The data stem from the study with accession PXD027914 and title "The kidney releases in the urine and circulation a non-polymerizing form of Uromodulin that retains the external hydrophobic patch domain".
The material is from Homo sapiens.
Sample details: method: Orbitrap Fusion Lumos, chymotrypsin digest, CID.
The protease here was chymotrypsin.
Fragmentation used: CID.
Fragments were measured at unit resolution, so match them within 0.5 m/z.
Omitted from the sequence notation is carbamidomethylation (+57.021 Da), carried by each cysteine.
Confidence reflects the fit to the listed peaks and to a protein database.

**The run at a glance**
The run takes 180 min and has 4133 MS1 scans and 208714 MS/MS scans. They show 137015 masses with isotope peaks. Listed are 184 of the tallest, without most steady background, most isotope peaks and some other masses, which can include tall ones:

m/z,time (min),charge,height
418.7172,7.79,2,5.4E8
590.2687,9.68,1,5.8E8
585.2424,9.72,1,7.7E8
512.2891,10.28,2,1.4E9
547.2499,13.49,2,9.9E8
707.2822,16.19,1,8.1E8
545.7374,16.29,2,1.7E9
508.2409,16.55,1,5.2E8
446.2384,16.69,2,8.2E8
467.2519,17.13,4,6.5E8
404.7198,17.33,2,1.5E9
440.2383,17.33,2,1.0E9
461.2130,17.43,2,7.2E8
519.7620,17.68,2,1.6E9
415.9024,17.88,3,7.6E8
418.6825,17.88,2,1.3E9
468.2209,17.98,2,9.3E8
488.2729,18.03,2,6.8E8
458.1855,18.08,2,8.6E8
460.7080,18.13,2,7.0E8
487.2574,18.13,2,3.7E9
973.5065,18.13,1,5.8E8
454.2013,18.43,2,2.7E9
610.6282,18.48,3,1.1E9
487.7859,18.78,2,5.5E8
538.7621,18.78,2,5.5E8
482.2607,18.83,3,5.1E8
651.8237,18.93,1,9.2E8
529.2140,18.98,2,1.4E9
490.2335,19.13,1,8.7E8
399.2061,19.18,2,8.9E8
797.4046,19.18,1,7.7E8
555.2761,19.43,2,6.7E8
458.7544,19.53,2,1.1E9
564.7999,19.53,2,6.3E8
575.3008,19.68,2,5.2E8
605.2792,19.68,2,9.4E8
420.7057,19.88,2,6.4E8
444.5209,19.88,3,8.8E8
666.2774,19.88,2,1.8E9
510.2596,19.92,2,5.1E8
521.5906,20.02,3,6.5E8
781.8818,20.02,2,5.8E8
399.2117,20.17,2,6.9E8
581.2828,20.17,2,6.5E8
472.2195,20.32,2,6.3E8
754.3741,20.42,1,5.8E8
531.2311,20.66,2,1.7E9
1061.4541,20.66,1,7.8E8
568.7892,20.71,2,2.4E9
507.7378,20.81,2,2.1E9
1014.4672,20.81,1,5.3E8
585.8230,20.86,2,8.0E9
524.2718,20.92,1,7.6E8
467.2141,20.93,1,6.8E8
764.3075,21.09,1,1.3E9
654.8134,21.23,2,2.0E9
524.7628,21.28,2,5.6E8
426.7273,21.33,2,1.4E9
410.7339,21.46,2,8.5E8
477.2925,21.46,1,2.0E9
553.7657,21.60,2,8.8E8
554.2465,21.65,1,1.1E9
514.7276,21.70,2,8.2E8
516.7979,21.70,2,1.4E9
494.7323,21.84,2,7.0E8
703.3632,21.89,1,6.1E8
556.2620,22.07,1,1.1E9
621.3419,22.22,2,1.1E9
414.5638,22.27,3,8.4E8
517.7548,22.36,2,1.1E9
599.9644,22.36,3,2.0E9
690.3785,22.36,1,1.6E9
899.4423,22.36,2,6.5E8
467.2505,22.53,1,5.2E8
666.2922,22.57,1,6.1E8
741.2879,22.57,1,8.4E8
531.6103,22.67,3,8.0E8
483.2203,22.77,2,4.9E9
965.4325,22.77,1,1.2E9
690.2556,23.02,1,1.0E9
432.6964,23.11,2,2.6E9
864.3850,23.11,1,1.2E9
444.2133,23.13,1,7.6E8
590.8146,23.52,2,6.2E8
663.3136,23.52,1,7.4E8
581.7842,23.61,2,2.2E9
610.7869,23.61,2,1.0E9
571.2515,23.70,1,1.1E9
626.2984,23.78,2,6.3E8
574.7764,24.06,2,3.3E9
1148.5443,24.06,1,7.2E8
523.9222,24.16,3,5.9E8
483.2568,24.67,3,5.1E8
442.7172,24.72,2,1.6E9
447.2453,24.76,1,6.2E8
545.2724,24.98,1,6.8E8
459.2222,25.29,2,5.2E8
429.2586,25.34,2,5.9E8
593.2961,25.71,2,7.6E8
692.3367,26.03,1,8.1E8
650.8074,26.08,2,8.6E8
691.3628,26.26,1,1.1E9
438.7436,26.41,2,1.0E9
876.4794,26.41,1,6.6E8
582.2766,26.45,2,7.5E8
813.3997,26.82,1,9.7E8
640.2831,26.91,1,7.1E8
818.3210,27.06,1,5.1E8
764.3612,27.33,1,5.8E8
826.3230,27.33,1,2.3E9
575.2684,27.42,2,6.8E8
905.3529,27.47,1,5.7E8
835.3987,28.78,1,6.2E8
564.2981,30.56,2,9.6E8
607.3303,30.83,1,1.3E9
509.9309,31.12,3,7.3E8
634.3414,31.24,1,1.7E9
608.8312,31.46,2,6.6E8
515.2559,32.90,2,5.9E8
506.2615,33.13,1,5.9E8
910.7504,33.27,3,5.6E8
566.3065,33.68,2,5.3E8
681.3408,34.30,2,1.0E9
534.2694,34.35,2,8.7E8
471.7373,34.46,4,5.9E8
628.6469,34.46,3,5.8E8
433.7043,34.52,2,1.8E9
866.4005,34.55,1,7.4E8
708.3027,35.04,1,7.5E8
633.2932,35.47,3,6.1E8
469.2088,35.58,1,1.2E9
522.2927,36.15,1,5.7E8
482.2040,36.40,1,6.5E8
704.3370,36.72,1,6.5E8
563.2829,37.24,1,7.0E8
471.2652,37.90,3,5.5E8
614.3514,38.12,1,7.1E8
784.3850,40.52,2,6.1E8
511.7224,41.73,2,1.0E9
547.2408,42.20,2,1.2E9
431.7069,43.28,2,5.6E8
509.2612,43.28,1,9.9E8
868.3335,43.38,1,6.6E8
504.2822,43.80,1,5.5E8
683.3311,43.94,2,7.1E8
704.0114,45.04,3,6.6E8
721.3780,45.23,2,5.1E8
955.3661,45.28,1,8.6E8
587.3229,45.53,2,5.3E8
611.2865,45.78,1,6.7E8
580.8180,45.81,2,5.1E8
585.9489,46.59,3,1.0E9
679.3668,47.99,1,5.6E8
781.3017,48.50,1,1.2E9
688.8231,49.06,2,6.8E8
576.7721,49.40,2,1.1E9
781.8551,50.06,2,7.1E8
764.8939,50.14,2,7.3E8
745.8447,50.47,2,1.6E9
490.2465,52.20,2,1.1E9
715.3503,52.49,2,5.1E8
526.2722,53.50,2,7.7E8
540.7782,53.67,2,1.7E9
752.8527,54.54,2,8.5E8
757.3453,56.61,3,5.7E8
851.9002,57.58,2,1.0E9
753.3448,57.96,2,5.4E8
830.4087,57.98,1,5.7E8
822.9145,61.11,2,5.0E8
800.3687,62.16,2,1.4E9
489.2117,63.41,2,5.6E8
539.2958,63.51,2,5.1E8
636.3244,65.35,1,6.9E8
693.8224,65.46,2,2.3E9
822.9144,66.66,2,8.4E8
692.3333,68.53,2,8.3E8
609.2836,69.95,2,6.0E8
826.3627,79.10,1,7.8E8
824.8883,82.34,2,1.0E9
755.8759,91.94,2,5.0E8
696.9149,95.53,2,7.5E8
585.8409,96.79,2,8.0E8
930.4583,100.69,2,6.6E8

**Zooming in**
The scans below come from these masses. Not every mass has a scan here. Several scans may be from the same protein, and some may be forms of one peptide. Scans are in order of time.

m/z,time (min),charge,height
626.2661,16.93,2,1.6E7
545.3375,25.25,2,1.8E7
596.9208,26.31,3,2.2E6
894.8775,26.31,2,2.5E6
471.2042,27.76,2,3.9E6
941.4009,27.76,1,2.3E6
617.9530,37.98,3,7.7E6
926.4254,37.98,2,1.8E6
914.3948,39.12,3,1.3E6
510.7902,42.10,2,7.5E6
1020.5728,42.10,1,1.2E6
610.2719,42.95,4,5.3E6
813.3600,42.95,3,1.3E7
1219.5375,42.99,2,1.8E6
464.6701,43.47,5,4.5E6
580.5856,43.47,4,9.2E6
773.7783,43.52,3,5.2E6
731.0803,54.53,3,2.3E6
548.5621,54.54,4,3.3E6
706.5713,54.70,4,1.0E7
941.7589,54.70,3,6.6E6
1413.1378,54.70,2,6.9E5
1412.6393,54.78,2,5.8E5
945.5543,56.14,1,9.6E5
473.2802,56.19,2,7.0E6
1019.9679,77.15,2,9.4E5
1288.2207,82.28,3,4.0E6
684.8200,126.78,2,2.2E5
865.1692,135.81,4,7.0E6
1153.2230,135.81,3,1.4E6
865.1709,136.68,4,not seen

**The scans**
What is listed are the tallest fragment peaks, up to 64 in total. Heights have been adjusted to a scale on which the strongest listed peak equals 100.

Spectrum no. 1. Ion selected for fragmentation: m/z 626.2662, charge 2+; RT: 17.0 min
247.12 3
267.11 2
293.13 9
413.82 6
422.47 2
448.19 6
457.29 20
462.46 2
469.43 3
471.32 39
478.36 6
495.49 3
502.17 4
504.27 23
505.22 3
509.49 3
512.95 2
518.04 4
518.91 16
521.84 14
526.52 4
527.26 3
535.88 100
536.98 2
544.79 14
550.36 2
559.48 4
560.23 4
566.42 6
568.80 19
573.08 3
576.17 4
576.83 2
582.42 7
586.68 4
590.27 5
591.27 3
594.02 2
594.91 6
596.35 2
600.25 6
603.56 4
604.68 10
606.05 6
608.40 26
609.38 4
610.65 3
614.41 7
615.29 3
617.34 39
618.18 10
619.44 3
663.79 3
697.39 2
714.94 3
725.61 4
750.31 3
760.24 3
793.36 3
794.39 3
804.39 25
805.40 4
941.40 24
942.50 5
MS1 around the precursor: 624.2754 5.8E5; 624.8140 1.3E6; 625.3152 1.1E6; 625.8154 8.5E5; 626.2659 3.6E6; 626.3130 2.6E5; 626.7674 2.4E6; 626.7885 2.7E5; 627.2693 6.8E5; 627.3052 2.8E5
Ion assignments: 448.19 -> y3; 750.31 -> y7; 504.27 -> y9++; 568.80 -> y10++; 502.17 -> b4; 804.39 -> b8; 941.40 -> b9; 471.32 -> b9++; 535.88 -> b10++; 293.13 -> y2-H2O; 617.34 -> p-H2O++; 805.40 -> b8 M+1; 942.50 -> b9 M+1
Candidates:
1. DETRSGSAHEY (99%)
Protein: Carboxypeptidase E (CPE, P16870)

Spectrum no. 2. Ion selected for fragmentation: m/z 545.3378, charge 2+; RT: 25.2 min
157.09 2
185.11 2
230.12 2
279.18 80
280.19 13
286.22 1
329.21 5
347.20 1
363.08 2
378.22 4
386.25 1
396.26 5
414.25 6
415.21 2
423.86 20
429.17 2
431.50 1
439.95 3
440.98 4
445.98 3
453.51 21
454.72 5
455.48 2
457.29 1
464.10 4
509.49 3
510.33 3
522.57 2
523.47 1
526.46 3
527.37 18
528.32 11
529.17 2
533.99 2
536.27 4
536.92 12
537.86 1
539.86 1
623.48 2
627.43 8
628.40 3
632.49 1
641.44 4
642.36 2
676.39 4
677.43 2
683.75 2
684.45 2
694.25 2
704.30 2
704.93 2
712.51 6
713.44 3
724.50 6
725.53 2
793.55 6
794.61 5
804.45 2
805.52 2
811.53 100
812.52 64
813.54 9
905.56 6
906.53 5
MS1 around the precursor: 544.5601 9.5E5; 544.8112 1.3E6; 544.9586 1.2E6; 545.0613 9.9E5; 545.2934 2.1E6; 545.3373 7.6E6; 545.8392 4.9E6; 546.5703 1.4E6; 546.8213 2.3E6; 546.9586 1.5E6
Ion assignments: 279.18 -> y2; 378.22 -> y3; 676.39 -> y6; 804.45 -> y7; 905.56 -> y8; 453.51 -> y8++; 414.25 -> b4; 641.44 -> b6; 712.51 -> b7; 811.53 -> b8; 396.26 -> b4-H2O; 793.55 -> b8-H2O; 415.21 -> b4 M+1; 713.44 -> b7 M+1; 805.52 -> y7 M+1; 812.52 -> b8 M+1
Candidates:
1. AITKKVAVPY (99%)
Protein: Carboxypeptidase E (CPE, P16870)

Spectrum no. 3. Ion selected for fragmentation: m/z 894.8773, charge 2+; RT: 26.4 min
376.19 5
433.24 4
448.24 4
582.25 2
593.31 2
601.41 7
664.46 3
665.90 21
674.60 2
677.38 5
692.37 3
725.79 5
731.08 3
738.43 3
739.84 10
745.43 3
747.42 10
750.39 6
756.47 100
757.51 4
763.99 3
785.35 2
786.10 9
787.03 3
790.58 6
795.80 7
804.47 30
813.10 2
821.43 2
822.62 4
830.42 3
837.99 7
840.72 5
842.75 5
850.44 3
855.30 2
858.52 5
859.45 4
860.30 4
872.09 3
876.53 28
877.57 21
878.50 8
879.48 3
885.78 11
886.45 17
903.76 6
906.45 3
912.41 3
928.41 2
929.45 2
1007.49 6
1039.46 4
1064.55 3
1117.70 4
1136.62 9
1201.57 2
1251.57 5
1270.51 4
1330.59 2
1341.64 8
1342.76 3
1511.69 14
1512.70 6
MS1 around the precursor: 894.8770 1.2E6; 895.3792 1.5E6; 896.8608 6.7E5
Against scan 1, the neutral mass is about 537.22 Da heavier. The peaks in common include scan 1's y3 and y7. Shifted by that mass, divided by the ion's charge: that scan's b4 to 1039.46 (b8 here), b8 to 1341.64 (b12 here), b9++ to 739.84 (b13++ here), b10++ to 804.47 (b14++ here).
Ion assignments: 448.24 -> y3; 750.39 -> y7; 906.45 -> y8; 1007.49 -> y9; 1136.62 -> y10; 1251.57 -> y11; 1511.69 -> y13; 756.47 -> y13++; 837.99 -> y14++; 1039.46 -> b8; 1270.51 -> b11; 1341.64 -> b12; 739.84 -> b13++; 804.47 -> b14++; 747.42 -> y13-H2O++; 885.78 -> p-H2O++; 1342.76 -> b12 M+1; 1512.70 -> y13 M+1
Candidates:
1. NYPYDETRSGSAHEY (99%)
Protein: Carboxypeptidase E (CPE, P16870)

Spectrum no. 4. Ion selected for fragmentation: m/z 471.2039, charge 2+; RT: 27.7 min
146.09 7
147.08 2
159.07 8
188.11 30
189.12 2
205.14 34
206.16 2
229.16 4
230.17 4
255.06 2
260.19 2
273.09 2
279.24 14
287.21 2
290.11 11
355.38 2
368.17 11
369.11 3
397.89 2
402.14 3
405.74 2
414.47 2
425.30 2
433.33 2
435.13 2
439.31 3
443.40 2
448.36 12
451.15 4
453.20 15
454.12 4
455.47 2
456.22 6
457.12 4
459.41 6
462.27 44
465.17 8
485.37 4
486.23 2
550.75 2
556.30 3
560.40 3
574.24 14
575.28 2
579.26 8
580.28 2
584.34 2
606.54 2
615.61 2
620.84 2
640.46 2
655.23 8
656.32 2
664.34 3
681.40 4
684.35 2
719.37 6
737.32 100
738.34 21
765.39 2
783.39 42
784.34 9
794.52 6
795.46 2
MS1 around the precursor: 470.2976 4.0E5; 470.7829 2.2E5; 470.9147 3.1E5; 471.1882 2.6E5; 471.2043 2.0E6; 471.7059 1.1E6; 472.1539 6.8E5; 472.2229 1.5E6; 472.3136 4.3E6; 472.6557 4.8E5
Ion assignments: 205.14 -> y1; 368.17 -> y2; 655.23 -> y5; 783.39 -> y6; 287.21 -> b3; 402.14 -> b4; 574.24 -> b6; 737.32 -> b7; 188.11 -> y1-NH3; 465.17 -> y3-H2O; 765.39 -> y6-H2O; 556.30 -> b6-H2O; 719.37 -> b7-H2O; 462.27 -> p-H2O++; 369.11 -> y2 M+1; 575.28 -> b6 M+1; 656.32 -> y5 M+1; 738.34 -> b7 M+1; 784.34 -> y6 M+1
Candidates:
1. SAKDGDYW (99%)
Protein: Carboxypeptidase E (CPE, P16870)

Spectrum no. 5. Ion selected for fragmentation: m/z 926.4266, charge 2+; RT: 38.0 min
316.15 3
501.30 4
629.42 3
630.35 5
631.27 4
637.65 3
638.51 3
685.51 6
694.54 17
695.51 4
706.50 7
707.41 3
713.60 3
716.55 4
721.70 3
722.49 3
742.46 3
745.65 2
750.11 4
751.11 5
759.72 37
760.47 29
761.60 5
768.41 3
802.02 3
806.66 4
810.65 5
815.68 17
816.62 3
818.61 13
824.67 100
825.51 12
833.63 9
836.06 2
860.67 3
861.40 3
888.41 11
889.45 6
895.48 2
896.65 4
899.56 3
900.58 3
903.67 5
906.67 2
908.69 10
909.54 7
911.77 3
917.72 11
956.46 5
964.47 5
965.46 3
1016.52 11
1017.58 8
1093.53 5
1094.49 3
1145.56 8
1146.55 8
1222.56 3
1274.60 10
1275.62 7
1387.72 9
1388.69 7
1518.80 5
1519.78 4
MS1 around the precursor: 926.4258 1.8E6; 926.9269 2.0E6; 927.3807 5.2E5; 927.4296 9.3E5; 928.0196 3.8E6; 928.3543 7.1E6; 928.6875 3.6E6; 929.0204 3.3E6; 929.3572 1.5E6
Ion assignments: 964.47 -> y7; 1093.53 -> y8; 1222.56 -> y9; 818.61 -> y12++; 501.30 -> b4; 630.35 -> b5; 888.41 -> b7; 1016.52 -> b8; 1145.56 -> b9; 1274.60 -> b10; 1387.72 -> b11; 694.54 -> b11++; 1518.80 -> b12; 759.72 -> b12++; 824.67 -> b13++; 316.15 -> y2-H2O; 742.46 -> b6-NH3; 917.72 -> p-H2O++; 889.45 -> b7 M+1; 965.46 -> y7 M+1; 1017.58 -> b8 M+1; 1094.49 -> y8 M+1; 1275.62 -> b10 M+1; 1388.69 -> b11 M+1; 1519.78 -> b12 M+1
Candidates:
1. SERKEEEKEELMEW (99%)
Protein: Carboxypeptidase E (CPE, P16870)

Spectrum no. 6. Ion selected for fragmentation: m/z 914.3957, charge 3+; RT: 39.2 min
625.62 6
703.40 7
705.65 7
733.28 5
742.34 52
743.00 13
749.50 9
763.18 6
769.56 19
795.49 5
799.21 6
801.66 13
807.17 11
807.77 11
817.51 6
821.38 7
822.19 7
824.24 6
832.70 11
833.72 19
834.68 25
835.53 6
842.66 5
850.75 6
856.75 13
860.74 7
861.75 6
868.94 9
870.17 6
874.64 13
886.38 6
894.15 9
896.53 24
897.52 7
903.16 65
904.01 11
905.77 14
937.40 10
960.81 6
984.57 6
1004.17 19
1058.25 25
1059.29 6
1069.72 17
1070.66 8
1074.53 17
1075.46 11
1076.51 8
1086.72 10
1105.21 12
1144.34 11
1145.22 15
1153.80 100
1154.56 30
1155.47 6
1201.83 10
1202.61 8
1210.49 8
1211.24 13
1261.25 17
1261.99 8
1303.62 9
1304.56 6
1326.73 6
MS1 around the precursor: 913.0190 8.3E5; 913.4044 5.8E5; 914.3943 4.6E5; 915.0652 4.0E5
Ion assignments: 799.21 -> y7; 903.16 -> y15++; 1004.17 -> y17++; 1069.72 -> y18++; 1105.21 -> y19++; 1153.80 -> y20++; 769.56 -> y20+++; 1210.49 -> y21++; 937.40 -> b9; 1086.72 -> b19++; 1144.34 -> b20++; 1201.83 -> b21++ or y21-H2O++
Candidates:
1. SSFNPAMSDPNRPPCRKNDDDSSF (99%)
Protein: Carboxypeptidase E (CPE, P16870)

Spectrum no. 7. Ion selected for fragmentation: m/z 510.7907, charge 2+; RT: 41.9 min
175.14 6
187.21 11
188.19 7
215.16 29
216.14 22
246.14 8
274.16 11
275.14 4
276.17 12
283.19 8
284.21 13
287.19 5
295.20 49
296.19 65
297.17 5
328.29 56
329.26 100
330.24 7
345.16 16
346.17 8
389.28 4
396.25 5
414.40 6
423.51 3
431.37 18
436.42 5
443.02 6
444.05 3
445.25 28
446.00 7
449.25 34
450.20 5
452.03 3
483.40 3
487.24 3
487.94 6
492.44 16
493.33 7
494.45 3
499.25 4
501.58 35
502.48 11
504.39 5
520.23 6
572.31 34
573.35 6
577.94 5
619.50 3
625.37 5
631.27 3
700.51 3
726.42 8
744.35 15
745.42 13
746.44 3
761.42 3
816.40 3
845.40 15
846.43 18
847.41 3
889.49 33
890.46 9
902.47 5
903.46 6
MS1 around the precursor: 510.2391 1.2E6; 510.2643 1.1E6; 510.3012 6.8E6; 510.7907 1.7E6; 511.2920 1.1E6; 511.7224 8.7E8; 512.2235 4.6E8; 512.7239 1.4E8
Ion assignments: 295.20 -> y2; 449.25 -> y4; 520.23 -> y5; 414.40 -> b4; 572.31 -> b6; 726.42 -> b8; 889.49 -> b9; 445.25 -> b9++; 761.42 -> y8-H2O; 396.25 -> b4-H2O; 501.58 -> p-H2O++; 450.20 -> y4 M+1; 573.35 -> b6 M+1; 890.46 -> b9 M+1
Candidates:
1. KLTASAPGYL (99%)
Protein: Carboxypeptidase E (CPE, P16870)

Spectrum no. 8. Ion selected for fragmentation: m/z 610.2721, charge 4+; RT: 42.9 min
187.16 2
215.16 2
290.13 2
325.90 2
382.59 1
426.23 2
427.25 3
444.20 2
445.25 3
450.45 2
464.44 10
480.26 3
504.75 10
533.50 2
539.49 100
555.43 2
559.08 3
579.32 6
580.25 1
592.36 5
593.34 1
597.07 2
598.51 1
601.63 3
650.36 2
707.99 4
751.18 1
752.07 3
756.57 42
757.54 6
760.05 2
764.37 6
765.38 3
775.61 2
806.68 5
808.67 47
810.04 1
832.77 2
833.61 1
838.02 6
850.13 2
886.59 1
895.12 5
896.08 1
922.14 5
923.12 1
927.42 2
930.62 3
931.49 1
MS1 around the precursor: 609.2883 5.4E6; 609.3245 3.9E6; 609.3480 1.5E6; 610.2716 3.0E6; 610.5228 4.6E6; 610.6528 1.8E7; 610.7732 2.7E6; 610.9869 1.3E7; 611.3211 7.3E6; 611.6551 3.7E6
Ion assignments: 756.57 -> y13++; 838.02 -> y14++; 559.08 -> y14+++; 895.12 -> y15++; 597.07 -> y15+++; 930.62 -> y16++; 480.26 -> b5; 579.32 -> b6; 764.37 -> b8; 464.44 -> b9++; 580.25 -> b6 M+1; 765.38 -> b8 M+1
Candidates:
1. HGGDLVANYPYDETRSGSAHEY (90%)
Protein: Carboxypeptidase E (CPE, P16870)

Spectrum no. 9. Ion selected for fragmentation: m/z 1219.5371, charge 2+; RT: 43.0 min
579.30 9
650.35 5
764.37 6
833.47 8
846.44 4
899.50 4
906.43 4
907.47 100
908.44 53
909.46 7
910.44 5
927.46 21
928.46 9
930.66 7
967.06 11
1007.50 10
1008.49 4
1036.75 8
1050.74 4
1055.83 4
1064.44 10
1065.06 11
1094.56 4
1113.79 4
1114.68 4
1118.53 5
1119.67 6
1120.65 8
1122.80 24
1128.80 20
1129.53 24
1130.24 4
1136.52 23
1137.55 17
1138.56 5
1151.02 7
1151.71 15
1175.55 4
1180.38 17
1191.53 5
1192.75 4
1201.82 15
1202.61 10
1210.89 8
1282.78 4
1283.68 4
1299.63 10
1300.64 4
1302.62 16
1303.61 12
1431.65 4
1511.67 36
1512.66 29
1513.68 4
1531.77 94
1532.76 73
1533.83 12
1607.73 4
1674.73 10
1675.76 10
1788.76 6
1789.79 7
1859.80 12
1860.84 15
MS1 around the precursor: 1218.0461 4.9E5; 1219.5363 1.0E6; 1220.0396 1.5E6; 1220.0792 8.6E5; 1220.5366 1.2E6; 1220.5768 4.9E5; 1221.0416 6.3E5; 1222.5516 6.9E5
Same neutral mass as scan 8, in a different charge state and at about the same time. The peaks in common include scan 8's b6, b8 and y16++.
Ion assignments: 906.43 -> y8; 1136.52 -> y10; 1511.67 -> y13; 1674.73 -> y14; 1788.76 -> y15; 1859.80 -> y16; 930.66 -> y16++; 1036.75 -> y18++; 1122.80 -> y20++; 1151.02 -> y21++; 579.30 -> b6; 650.35 -> b7; 764.37 -> b8; 927.46 -> b9; 1302.62 -> b12; 1431.65 -> b13; 1064.44 -> b20++; 1118.53 -> y10-H2O; 899.50 -> a9; 1007.50 -> y9 or b10-NH3; 928.46 -> b9 M+1; 1137.55 -> y10 M+1; 1303.61 -> b12 M+1; 1512.66 -> y13 M+1; 1675.76 -> y14 M+1; 1789.79 -> y15 M+1; 1860.84 -> y16 M+1
Candidates:
1. HGGDLVANYPYDETRSGSAHEY (99%)
Protein: Carboxypeptidase E (CPE, P16870)

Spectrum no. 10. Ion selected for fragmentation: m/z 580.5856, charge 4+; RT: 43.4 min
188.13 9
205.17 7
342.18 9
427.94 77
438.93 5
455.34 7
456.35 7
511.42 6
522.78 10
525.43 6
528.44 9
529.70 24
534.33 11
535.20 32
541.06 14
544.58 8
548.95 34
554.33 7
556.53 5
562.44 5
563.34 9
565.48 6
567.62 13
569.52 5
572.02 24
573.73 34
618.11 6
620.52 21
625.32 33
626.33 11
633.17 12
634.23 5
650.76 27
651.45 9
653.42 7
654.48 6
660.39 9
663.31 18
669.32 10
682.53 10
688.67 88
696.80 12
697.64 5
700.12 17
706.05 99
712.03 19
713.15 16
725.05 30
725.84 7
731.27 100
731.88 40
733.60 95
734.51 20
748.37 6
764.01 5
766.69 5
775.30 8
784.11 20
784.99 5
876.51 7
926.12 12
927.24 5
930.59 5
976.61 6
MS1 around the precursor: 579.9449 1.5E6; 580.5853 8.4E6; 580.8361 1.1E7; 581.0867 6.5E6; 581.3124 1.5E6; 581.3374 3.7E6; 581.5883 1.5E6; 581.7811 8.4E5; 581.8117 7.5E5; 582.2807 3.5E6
Ion assignments: 205.17 -> y1; 342.18 -> y2; 455.34 -> y3; 554.33 -> y4; 625.32 -> y5; 427.94 -> y7++; 541.06 -> y9++; 633.17 -> y11++; 696.80 -> y12++; 926.12 -> y16++; 650.76 -> y17+++; 688.67 -> y18+++; 731.27 -> y19+++; 528.44 -> b9++; 620.52 -> b11++; 669.32 -> b12++; 733.60 -> b13++; 784.11 -> b14++; 706.05 -> b19+++; 626.33 -> y5 M+1
Candidates:
1. KKIVDQNTKLAPETKAVIHW (99%)
Protein: Carboxypeptidase E (CPE, P16870)

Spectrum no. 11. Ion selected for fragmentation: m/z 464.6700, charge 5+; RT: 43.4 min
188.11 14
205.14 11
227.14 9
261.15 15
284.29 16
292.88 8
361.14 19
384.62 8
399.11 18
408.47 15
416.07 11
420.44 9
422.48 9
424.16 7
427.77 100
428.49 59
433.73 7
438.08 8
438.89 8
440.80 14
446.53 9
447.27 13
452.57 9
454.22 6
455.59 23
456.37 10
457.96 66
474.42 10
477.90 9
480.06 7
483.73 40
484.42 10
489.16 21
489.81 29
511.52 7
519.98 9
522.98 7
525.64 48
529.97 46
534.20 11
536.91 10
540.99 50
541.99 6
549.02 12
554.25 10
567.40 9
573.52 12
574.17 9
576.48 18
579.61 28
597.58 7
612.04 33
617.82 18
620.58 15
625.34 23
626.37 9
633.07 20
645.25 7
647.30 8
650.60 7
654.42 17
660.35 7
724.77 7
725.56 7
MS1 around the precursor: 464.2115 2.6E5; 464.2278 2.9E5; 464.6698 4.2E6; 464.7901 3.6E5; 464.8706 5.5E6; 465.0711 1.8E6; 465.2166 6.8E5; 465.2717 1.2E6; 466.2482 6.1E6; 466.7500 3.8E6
The same neutral mass as scan 10, in a different charge state and at about the same time. Recurring here: that scan's b11++, y1, y4, y5, y7++, y9++ and y11++.
Ion assignments: 205.14 -> y1; 554.25 -> y4; 625.34 -> y5; 427.77 -> y7++; 540.99 -> y9++; 633.07 -> y11++; 292.88 -> b5++; 620.58 -> b11++; 626.37 -> y5 M+1
Candidates:
1. KKIVDQNTKLAPETKAVIHW (99%)
Protein: Carboxypeptidase E (CPE, P16870)

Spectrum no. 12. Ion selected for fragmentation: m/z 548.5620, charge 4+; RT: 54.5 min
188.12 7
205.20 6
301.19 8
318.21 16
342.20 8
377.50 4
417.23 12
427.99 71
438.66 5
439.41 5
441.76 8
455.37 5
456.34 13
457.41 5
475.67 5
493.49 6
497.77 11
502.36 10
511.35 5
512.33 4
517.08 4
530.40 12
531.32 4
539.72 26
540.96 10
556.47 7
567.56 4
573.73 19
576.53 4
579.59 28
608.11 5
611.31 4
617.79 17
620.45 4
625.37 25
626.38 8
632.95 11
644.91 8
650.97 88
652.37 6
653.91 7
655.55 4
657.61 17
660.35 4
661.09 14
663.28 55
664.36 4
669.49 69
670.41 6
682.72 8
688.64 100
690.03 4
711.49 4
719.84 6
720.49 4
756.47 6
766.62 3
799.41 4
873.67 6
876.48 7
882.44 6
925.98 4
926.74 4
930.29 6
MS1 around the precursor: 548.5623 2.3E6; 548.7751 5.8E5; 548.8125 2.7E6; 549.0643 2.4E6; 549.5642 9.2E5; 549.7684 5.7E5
Against scan 10, the neutral mass is about 128.09 Da lighter. The peaks in common include that scan's y1, y2, y3, y5, y7++, y11++, y17+++ and y18+++. Shifted by that mass, divided by the ion's charge: scan 10's b13++ to 669.49 (b12++ here), b19+++ to 663.28 (b18+++ here).
Ion assignments: 205.20 -> y1; 342.20 -> y2; 455.37 -> y3; 625.37 -> y5; 427.99 -> y7++; 576.53 -> y10++; 632.95 -> y11++; 579.59 -> y15+++; 650.97 -> y17+++; 688.64 -> y18+++; 456.34 -> b4; 799.41 -> b7; 669.49 -> b12++; 663.28 -> b18+++; 617.79 -> y16+++ or b17+++; 457.41 -> b4 M+1; 626.38 -> y5 M+1
Candidates:
1. KIVDQNTKLAPETKAVIHW (99%)
Protein: Carboxypeptidase E (CPE, P16870)

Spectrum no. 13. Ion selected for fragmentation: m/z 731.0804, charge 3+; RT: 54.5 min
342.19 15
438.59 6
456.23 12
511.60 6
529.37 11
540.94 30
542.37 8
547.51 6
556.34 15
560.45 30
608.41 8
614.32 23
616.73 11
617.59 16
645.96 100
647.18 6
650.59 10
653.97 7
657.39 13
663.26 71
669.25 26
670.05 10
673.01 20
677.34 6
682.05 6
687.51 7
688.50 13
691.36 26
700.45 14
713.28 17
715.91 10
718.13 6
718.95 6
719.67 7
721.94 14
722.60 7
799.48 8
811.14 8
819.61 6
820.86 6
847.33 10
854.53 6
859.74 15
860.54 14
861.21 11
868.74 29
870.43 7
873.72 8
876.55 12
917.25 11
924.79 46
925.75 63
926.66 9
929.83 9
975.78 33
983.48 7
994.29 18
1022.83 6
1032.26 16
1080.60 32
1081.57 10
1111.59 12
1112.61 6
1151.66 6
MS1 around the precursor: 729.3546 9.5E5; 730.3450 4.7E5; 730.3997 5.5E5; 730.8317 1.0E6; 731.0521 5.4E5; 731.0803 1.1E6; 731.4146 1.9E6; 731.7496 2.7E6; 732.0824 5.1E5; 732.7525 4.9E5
Same neutral mass as scan 12, at another charge and at about the same time. Shared peaks include that scan's b4, b7, b12++, b18+++ and y2.
Ion assignments: 342.19 -> y2; 854.53 -> y7; 983.48 -> y8; 1080.60 -> y9; 540.94 -> y9++; 1151.66 -> y10; 868.74 -> y15++; 975.78 -> y17++; 1032.26 -> y18++; 456.23 -> b4; 799.48 -> b7; 1111.59 -> b10; 669.25 -> b12++; 819.61 -> b15++; 925.75 -> b17++; 994.29 -> b18++; 663.26 -> b18+++; 547.51 -> b10-H2O++; 556.34 -> b10++ or a5; 1081.57 -> y9 M+1; 1112.61 -> b10 M+1
Candidates:
1. KIVDQNTKLAPETKAVIHW (99%)
Protein: Carboxypeptidase E (CPE, P16870)

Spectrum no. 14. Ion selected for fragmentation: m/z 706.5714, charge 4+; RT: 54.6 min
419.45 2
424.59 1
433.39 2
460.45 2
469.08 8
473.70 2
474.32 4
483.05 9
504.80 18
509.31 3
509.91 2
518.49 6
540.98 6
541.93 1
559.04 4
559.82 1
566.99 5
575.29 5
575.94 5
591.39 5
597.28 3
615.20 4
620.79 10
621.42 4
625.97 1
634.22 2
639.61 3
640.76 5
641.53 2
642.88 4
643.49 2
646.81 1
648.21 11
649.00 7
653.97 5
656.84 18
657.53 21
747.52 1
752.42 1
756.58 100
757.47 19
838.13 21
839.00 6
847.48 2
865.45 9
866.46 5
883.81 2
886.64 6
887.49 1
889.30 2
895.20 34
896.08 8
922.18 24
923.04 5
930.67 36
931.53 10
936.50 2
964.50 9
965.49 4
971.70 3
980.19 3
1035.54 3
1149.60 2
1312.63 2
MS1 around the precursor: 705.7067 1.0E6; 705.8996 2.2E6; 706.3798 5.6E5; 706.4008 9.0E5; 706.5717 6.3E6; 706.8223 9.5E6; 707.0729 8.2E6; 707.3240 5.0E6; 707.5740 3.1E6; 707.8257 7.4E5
Relative to scan 9, the neutral mass is about 385.20 Da heavier. Recurring here: scan 9's y16++. Shifted by that mass: that scan's b6 to 964.50 (b10 here), b7 to 1035.54 (b11 here), b9 to 1312.63 (b13 here).
Ion assignments: 756.58 -> y13++; 838.13 -> y14++; 895.20 -> y15++; 930.67 -> y16++; 620.79 -> y16+++; 980.19 -> y17++; 865.45 -> b9; 433.39 -> b9++; 964.50 -> b10; 483.05 -> b10++; 1035.54 -> b11; 518.49 -> b11++; 575.29 -> b12++; 1312.63 -> b13; 656.84 -> b13++; 847.48 -> b9-H2O; 936.50 -> a10; 866.46 -> b9 M+1; 965.49 -> b10 M+1
Candidates:
1. SANLHGGDLVANYPYDETRSGSAHEY (90%)
Protein: Carboxypeptidase E (CPE, P16870)

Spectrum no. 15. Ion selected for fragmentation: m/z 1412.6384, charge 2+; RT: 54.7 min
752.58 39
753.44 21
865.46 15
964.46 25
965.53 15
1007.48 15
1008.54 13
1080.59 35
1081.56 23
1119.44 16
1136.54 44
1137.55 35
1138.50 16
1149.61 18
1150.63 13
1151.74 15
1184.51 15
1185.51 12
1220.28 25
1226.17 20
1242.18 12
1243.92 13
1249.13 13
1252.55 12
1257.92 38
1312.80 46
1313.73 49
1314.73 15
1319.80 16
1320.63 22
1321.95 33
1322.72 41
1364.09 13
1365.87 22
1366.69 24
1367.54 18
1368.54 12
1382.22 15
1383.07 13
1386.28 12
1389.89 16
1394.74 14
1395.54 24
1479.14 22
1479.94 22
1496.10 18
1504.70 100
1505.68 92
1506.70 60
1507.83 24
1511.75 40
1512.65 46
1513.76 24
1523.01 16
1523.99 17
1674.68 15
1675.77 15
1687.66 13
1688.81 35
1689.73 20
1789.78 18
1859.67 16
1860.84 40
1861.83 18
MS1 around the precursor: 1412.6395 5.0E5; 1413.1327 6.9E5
Ion assignments: 1007.48 -> y9; 1136.54 -> y10; 1511.75 -> y13; 1674.68 -> y14; 1859.67 -> y16; 752.58 -> b8; 865.46 -> b9; 964.46 -> b10; 1149.61 -> b12; 1312.80 -> b13; 1687.66 -> b16; 1321.95 -> b25++; 753.44 -> b8 M+1; 965.53 -> b10 M+1; 1137.55 -> y10 M+1; 1150.63 -> b12 M+1; 1512.65 -> y13 M+1; 1675.77 -> y14 M+1
Candidates:
1. SANLHGGDLVANYPYDETRSGSAHEY via the M+1 peak (80%)
2. SANLHGGDLVAN[Deamidated]YPYDETRSGSAHEY (10%)
Deamidation and a 13C precursor both add about 1 Da.
Protein: Carboxypeptidase E (CPE, P16870)

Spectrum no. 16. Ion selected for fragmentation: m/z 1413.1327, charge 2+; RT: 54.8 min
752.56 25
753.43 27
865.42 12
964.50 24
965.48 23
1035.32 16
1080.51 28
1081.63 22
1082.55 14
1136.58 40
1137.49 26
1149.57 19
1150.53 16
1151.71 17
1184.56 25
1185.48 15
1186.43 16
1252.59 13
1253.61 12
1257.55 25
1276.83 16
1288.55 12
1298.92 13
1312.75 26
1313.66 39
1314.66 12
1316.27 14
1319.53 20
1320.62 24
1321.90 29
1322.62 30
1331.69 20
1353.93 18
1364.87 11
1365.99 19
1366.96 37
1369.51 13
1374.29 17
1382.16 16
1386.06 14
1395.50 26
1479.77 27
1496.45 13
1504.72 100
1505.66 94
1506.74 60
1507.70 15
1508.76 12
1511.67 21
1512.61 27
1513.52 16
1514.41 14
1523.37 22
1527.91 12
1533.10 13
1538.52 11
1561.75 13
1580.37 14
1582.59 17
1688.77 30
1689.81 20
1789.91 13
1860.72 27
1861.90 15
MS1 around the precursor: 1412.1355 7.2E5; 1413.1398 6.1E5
Ion assignments: 1136.58 -> y10; 1511.67 -> y13; 1860.72 -> y16; 1151.71 -> y21++; 1276.83 -> y23++; 865.42 -> b9; 964.50 -> b10; 1150.53 -> b12; 1313.66 -> b13; 1688.77 -> b16; 1137.49 -> y10 M+1; 1314.66 -> b13 M+1; 1689.81 -> b16 M+1; 1861.90 -> y16 M+1
Candidates:
1. SANLHGGDLVAN[Deamidated]YPYDETRSGSAHEY via the M+1 peak (90%)
Protein: Carboxypeptidase E (CPE, P16870)

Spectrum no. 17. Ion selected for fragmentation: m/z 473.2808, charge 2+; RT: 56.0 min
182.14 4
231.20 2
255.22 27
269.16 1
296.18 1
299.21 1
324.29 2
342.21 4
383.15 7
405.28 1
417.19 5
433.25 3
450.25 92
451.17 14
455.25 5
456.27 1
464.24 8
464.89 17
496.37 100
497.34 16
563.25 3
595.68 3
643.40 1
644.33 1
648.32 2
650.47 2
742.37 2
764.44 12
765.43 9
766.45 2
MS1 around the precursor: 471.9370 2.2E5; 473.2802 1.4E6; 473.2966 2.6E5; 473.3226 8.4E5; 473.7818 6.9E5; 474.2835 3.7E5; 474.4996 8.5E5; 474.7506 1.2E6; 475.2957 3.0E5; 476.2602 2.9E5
Ion assignments: 182.14 -> y1; 296.18 -> y2; 450.25 -> y4; 563.25 -> y5; 496.37 -> b4; 650.47 -> b6; 764.44 -> b7; 433.25 -> y4-NH3; 464.24 -> p-H2O++; 451.17 -> y4 M+1; 497.34 -> b4 M+1
Candidates:
1. RLLIPGNY (99%)
Protein: Carboxypeptidase E (CPE, P16870)

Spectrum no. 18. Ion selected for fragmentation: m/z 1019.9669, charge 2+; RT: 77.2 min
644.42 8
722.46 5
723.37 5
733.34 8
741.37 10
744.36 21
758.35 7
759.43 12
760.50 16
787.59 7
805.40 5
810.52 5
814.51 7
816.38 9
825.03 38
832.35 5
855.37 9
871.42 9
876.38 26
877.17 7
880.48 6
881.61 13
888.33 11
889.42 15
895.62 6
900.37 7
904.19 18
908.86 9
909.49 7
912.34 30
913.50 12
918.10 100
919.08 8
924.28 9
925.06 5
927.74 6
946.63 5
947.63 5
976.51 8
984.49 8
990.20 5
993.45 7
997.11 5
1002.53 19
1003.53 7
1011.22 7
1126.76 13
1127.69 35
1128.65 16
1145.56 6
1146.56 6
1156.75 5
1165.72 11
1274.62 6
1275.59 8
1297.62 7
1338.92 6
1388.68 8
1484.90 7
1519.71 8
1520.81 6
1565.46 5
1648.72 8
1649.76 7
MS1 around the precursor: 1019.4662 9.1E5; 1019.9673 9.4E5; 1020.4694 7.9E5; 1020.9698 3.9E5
Ion assignments: 759.43 -> b6; 888.33 -> b7; 1145.56 -> b9; 1274.62 -> b10; 876.38 -> y6-NH3; 1519.71 -> y11-H2O; 1648.72 -> y12-NH3; 741.37 -> b6-H2O; 871.42 -> b7-NH3; 1127.69 -> b9-H2O; 1128.65 -> b9-H2O M+1; 1520.81 -> y11-H2O M+1; 1649.76 -> y12-NH3 M+1
Candidates:
1. SERKEEEKEELMEWW via the M+1 peak (60%)
Protein: Carboxypeptidase E (CPE, P16870), if the peptide is right

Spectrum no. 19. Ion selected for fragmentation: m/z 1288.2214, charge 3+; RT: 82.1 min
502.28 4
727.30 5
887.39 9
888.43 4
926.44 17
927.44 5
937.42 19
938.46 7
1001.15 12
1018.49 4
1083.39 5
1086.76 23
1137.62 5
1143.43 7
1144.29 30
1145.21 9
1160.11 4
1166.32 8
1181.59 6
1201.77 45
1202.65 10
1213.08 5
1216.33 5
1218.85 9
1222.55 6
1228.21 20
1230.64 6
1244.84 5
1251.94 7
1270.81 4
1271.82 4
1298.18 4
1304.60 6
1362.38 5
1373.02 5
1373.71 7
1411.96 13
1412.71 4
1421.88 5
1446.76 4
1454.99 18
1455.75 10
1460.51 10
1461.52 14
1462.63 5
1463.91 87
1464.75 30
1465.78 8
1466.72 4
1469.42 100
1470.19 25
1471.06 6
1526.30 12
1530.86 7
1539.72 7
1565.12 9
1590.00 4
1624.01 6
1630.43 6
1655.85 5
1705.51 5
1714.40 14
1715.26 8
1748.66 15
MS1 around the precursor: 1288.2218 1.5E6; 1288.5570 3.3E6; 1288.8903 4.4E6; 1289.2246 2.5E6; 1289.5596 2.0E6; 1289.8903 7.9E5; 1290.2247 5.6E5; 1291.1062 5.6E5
Against scan 6, the neutral mass is about 1121.48 Da heavier. Recurring here: scan 6's b9, b19++ and b20++. Shifted by that mass, divided by the ion's charge: that scan's y15++ to 1463.91 (y26++ here), y17++ to 1565.12 (y28++ here), y18++ to 1630.43 (y29++ here), y20++ to 1714.40 (y31++ here).
Ion assignments: 926.44 -> y9; 1461.52 -> y14; 1463.91 -> y26++; 1565.12 -> y28++; 1630.43 -> y29++; 1714.40 -> y31++; 937.42 -> b9; 1304.60 -> b12; 1086.76 -> b19++; 1144.29 -> b20++; 1201.77 -> b21++; 1362.38 -> b24++; 1411.96 -> b25++; 1469.42 -> b26++; 1655.85 -> b30++; 1748.66 -> b33++; 1228.21 -> b34+++; 1373.71 -> a13; 1454.99 -> y26-H2O++ or y26-NH3++; 1460.51 -> b26-H2O++ or b26-NH3++; 927.44 -> y9 M+1; 938.46 -> b9 M+1; 1462.63 -> y14 M+1
Candidates:
1. SSFNPAMSDPNRPPCRKNDDDSSFVDGTTNGGAWY (90%)
Protein: Carboxypeptidase E (CPE, P16870)

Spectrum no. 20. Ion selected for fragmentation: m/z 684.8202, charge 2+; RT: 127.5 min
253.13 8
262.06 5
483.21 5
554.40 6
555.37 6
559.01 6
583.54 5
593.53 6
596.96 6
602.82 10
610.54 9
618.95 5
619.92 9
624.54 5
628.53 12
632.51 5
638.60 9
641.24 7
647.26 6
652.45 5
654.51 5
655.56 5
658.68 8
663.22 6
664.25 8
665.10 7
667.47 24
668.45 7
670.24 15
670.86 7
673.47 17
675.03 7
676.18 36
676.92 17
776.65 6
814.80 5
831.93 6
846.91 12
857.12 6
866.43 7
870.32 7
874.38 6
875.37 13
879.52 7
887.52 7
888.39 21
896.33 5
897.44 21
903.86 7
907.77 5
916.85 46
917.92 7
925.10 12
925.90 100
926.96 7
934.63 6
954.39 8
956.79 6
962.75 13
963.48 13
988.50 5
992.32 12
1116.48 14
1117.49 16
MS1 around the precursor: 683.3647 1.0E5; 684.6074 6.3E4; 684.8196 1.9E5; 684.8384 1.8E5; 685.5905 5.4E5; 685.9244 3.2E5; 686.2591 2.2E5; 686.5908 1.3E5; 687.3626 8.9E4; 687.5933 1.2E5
Ion assignments: 253.13 -> y2; 483.21 -> b6; 874.38 -> b9; 1116.48 -> b11; 676.18 -> p-H2O++
Candidates:
1. SPAAGVDFELESF (35%)
Protein: Carboxypeptidase E (CPE, P16870), if the peptide is right

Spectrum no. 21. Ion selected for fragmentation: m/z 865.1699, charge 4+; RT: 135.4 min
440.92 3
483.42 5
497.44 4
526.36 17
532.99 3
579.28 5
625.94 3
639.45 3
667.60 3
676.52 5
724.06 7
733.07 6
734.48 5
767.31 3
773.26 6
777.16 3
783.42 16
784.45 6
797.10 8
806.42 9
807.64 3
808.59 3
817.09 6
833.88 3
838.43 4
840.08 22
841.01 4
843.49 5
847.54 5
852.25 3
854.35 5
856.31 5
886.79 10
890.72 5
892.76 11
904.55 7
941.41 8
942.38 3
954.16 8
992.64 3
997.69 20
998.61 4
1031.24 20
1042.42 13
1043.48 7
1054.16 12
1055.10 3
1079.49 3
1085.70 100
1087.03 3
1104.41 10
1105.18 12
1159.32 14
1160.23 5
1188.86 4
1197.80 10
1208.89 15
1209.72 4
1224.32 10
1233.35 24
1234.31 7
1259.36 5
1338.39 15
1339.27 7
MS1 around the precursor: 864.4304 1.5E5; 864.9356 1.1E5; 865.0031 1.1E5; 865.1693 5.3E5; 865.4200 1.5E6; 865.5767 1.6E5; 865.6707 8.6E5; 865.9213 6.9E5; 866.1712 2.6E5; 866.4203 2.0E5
Ion assignments: 783.42 -> y6; 854.35 -> y7; 941.41 -> y8; 1042.42 -> y9; 904.55 -> y16++; 954.16 -> y17++; 997.69 -> y18++; 1054.16 -> y19++; 1104.41 -> y20++; 890.72 -> b17++; 1159.32 -> b22++; 1208.89 -> b23++; 806.42 -> b23+++; 1259.36 -> b24++; 1338.39 -> b26++; 1031.24 -> b30+++; 840.08 -> y15++ or b24+++; 942.38 -> y8 M+1; 1043.48 -> y9 M+1
Candidates:
1. VRDLQGN[Deamidated]PIANATISVEGIDHDVTSAKDGDYW (50%)
2. VRDLQGNPIAN[Deamidated]ATISVEGIDHDVTSAKDGDYW (35%)
3. VRDLQ[Deamidated]GNPIANATISVEGIDHDVTSAKDGDYW (10%)
Too few site-determining ions to place the modification firmly.
Protein: Carboxypeptidase E (CPE, P16870)

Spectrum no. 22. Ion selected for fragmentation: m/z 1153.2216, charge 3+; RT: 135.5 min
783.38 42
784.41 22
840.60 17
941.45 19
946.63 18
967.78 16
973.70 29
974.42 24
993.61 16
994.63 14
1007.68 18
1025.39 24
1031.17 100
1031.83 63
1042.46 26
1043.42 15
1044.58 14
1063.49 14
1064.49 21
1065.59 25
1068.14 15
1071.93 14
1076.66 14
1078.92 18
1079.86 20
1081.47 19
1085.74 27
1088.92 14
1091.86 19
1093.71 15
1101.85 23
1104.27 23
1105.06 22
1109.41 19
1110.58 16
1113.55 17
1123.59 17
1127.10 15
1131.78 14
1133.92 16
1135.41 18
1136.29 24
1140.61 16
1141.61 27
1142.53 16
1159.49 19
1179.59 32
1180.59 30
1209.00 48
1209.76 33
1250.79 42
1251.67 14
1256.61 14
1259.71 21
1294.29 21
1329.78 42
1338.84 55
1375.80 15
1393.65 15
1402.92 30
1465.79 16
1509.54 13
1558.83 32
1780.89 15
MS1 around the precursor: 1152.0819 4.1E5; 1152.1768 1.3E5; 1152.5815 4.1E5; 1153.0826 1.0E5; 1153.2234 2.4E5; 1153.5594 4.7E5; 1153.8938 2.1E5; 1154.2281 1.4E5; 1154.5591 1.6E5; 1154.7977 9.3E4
Ion assignments: 783.38 -> y6; 941.45 -> y8; 1042.46 -> y9; 1141.61 -> y10; 1256.61 -> y11; 1393.65 -> y12; 1065.59 -> b10; 1179.59 -> b11; 1101.85 -> b21++; 1209.00 -> b23++; 1031.17 -> b30+++; 1025.39 -> y9-NH3; 1250.79 -> b12 or b24-NH3++; 1043.42 -> y9 M+1; 1142.53 -> y10 M+1; 1180.59 -> b11 M+1
Candidates:
1. VRDLQGN[Deamidated]PIANATISVEGIDHDVTSAKDGDYW (60%)
2. VRDLQGNPIAN[Deamidated]ATISVEGIDHDVTSAKDGDYW (15%)
3. VRDLQ[Deamidated]GNPIANATISVEGIDHDVTSAKDGDYW (10%)
Too few site-determining ions to place the modification firmly.
Protein: Carboxypeptidase E (CPE, P16870)

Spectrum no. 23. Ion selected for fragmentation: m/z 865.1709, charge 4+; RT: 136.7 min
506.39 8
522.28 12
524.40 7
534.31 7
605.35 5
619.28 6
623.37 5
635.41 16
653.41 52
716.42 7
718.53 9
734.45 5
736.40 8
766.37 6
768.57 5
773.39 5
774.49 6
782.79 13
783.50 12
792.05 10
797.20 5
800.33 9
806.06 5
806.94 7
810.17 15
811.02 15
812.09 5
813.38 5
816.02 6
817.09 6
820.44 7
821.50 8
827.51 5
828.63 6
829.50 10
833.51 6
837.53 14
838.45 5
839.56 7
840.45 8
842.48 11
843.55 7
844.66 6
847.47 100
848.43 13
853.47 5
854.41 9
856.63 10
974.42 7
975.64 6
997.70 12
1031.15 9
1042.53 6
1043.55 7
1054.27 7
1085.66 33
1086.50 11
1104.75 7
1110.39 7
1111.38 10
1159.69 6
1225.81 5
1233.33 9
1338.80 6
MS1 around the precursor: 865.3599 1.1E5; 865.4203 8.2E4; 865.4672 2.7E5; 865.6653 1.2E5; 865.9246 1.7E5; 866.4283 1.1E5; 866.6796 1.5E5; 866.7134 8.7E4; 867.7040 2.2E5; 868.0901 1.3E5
Ion assignments: 854.41 -> y7; 1042.53 -> y9; 997.70 -> y18++; 1054.27 -> y19++; 1104.75 -> y20++; 1233.33 -> y23++; 1031.15 -> b30+++; 1085.66 -> b31+++; 783.50 -> b7 or y6
Candidates:
1. VRDLQGNPIAN[Deamidated]ATISVEGIDHDVTSAKDGDYW (35%)
2. VRDLQGN[Deamidated]PIANATISVEGIDHDVTSAKDGDYW (20%)
3. VRDLQGNPIANATISVEGIDHDVTSAKDGDYW via the M+1 peak (10%)
Protein: Carboxypeptidase E (CPE, P16870), if the peptide is right

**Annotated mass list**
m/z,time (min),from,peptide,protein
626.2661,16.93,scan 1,DETRSGSAHEY,CPE
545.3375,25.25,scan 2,AITKKVAVPY,CPE
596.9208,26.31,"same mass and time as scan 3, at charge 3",NYPYDETRSGSAHEY,CPE
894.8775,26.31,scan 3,NYPYDETRSGSAHEY,CPE
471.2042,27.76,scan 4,SAKDGDYW,CPE
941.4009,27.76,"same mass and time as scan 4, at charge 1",SAKDGDYW,CPE
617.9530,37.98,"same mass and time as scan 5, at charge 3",SERKEEEKEELMEW,CPE
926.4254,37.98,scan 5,SERKEEEKEELMEW,CPE
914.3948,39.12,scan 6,SSFNPAMSDPNRPPCRKNDDDSSF,CPE
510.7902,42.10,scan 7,KLTASAPGYL,CPE
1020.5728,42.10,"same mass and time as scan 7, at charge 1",KLTASAPGYL,CPE
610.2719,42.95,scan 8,HGGDLVANYPYDETRSGSAHEY,CPE
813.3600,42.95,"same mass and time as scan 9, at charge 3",HGGDLVANYPYDETRSGSAHEY,CPE
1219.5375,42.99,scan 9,HGGDLVANYPYDETRSGSAHEY,CPE
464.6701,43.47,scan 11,KKIVDQNTKLAPETKAVIHW,CPE
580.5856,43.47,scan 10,KKIVDQNTKLAPETKAVIHW,CPE
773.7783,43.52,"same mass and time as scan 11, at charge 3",KKIVDQNTKLAPETKAVIHW,CPE
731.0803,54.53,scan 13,KIVDQNTKLAPETKAVIHW,CPE
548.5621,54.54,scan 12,KIVDQNTKLAPETKAVIHW,CPE
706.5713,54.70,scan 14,SANLHGGDLVANYPYDETRSGSAHEY,CPE
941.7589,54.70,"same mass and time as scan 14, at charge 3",SANLHGGDLVANYPYDETRSGSAHEY,CPE
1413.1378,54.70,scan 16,SANLHGGDLVAN[Deamidated]YPYDETRSGSAHEY via the M+1 peak,CPE
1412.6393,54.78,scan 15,SANLHGGDLVANYPYDETRSGSAHEY via the M+1 peak (uncertain),CPE
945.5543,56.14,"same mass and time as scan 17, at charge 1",RLLIPGNY,CPE
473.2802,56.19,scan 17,RLLIPGNY,CPE
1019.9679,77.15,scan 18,SERKEEEKEELMEWW via the M+1 peak (uncertain),"CPE, if the peptide is right"
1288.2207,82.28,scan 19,SSFNPAMSDPNRPPCRKNDDDSSFVDGTTNGGAWY,CPE
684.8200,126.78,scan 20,SPAAGVDFELESF (only a guess),"CPE, if the peptide is right"
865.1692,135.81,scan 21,VRDLQGN[Deamidated]PIANATISVEGIDHDVTSAKDGDYW (site uncertain),CPE
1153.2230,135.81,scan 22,VRDLQGN[Deamidated]PIANATISVEGIDHDVTSAKDGDYW (site uncertain),CPE
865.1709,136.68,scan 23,VRDLQGNPIAN[Deamidated]ATISVEGIDHDVTSAKDGDYW (only a guess),"CPE, if the peptide is right"

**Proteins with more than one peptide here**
- Scans 1, 2, 3, 4, 5, 6, 7, 8, 9, 10, 11, 12, 13, 14, 15, 16, 17, 19, 21 and 22: 14 peptides of Carboxypeptidase E (CPE, P16870). These scans cover residues 216-235, 244-269, 286-320, 380-439 and 453-466 of its 476 residues. Scans 18, 20 and 23 may belong here too.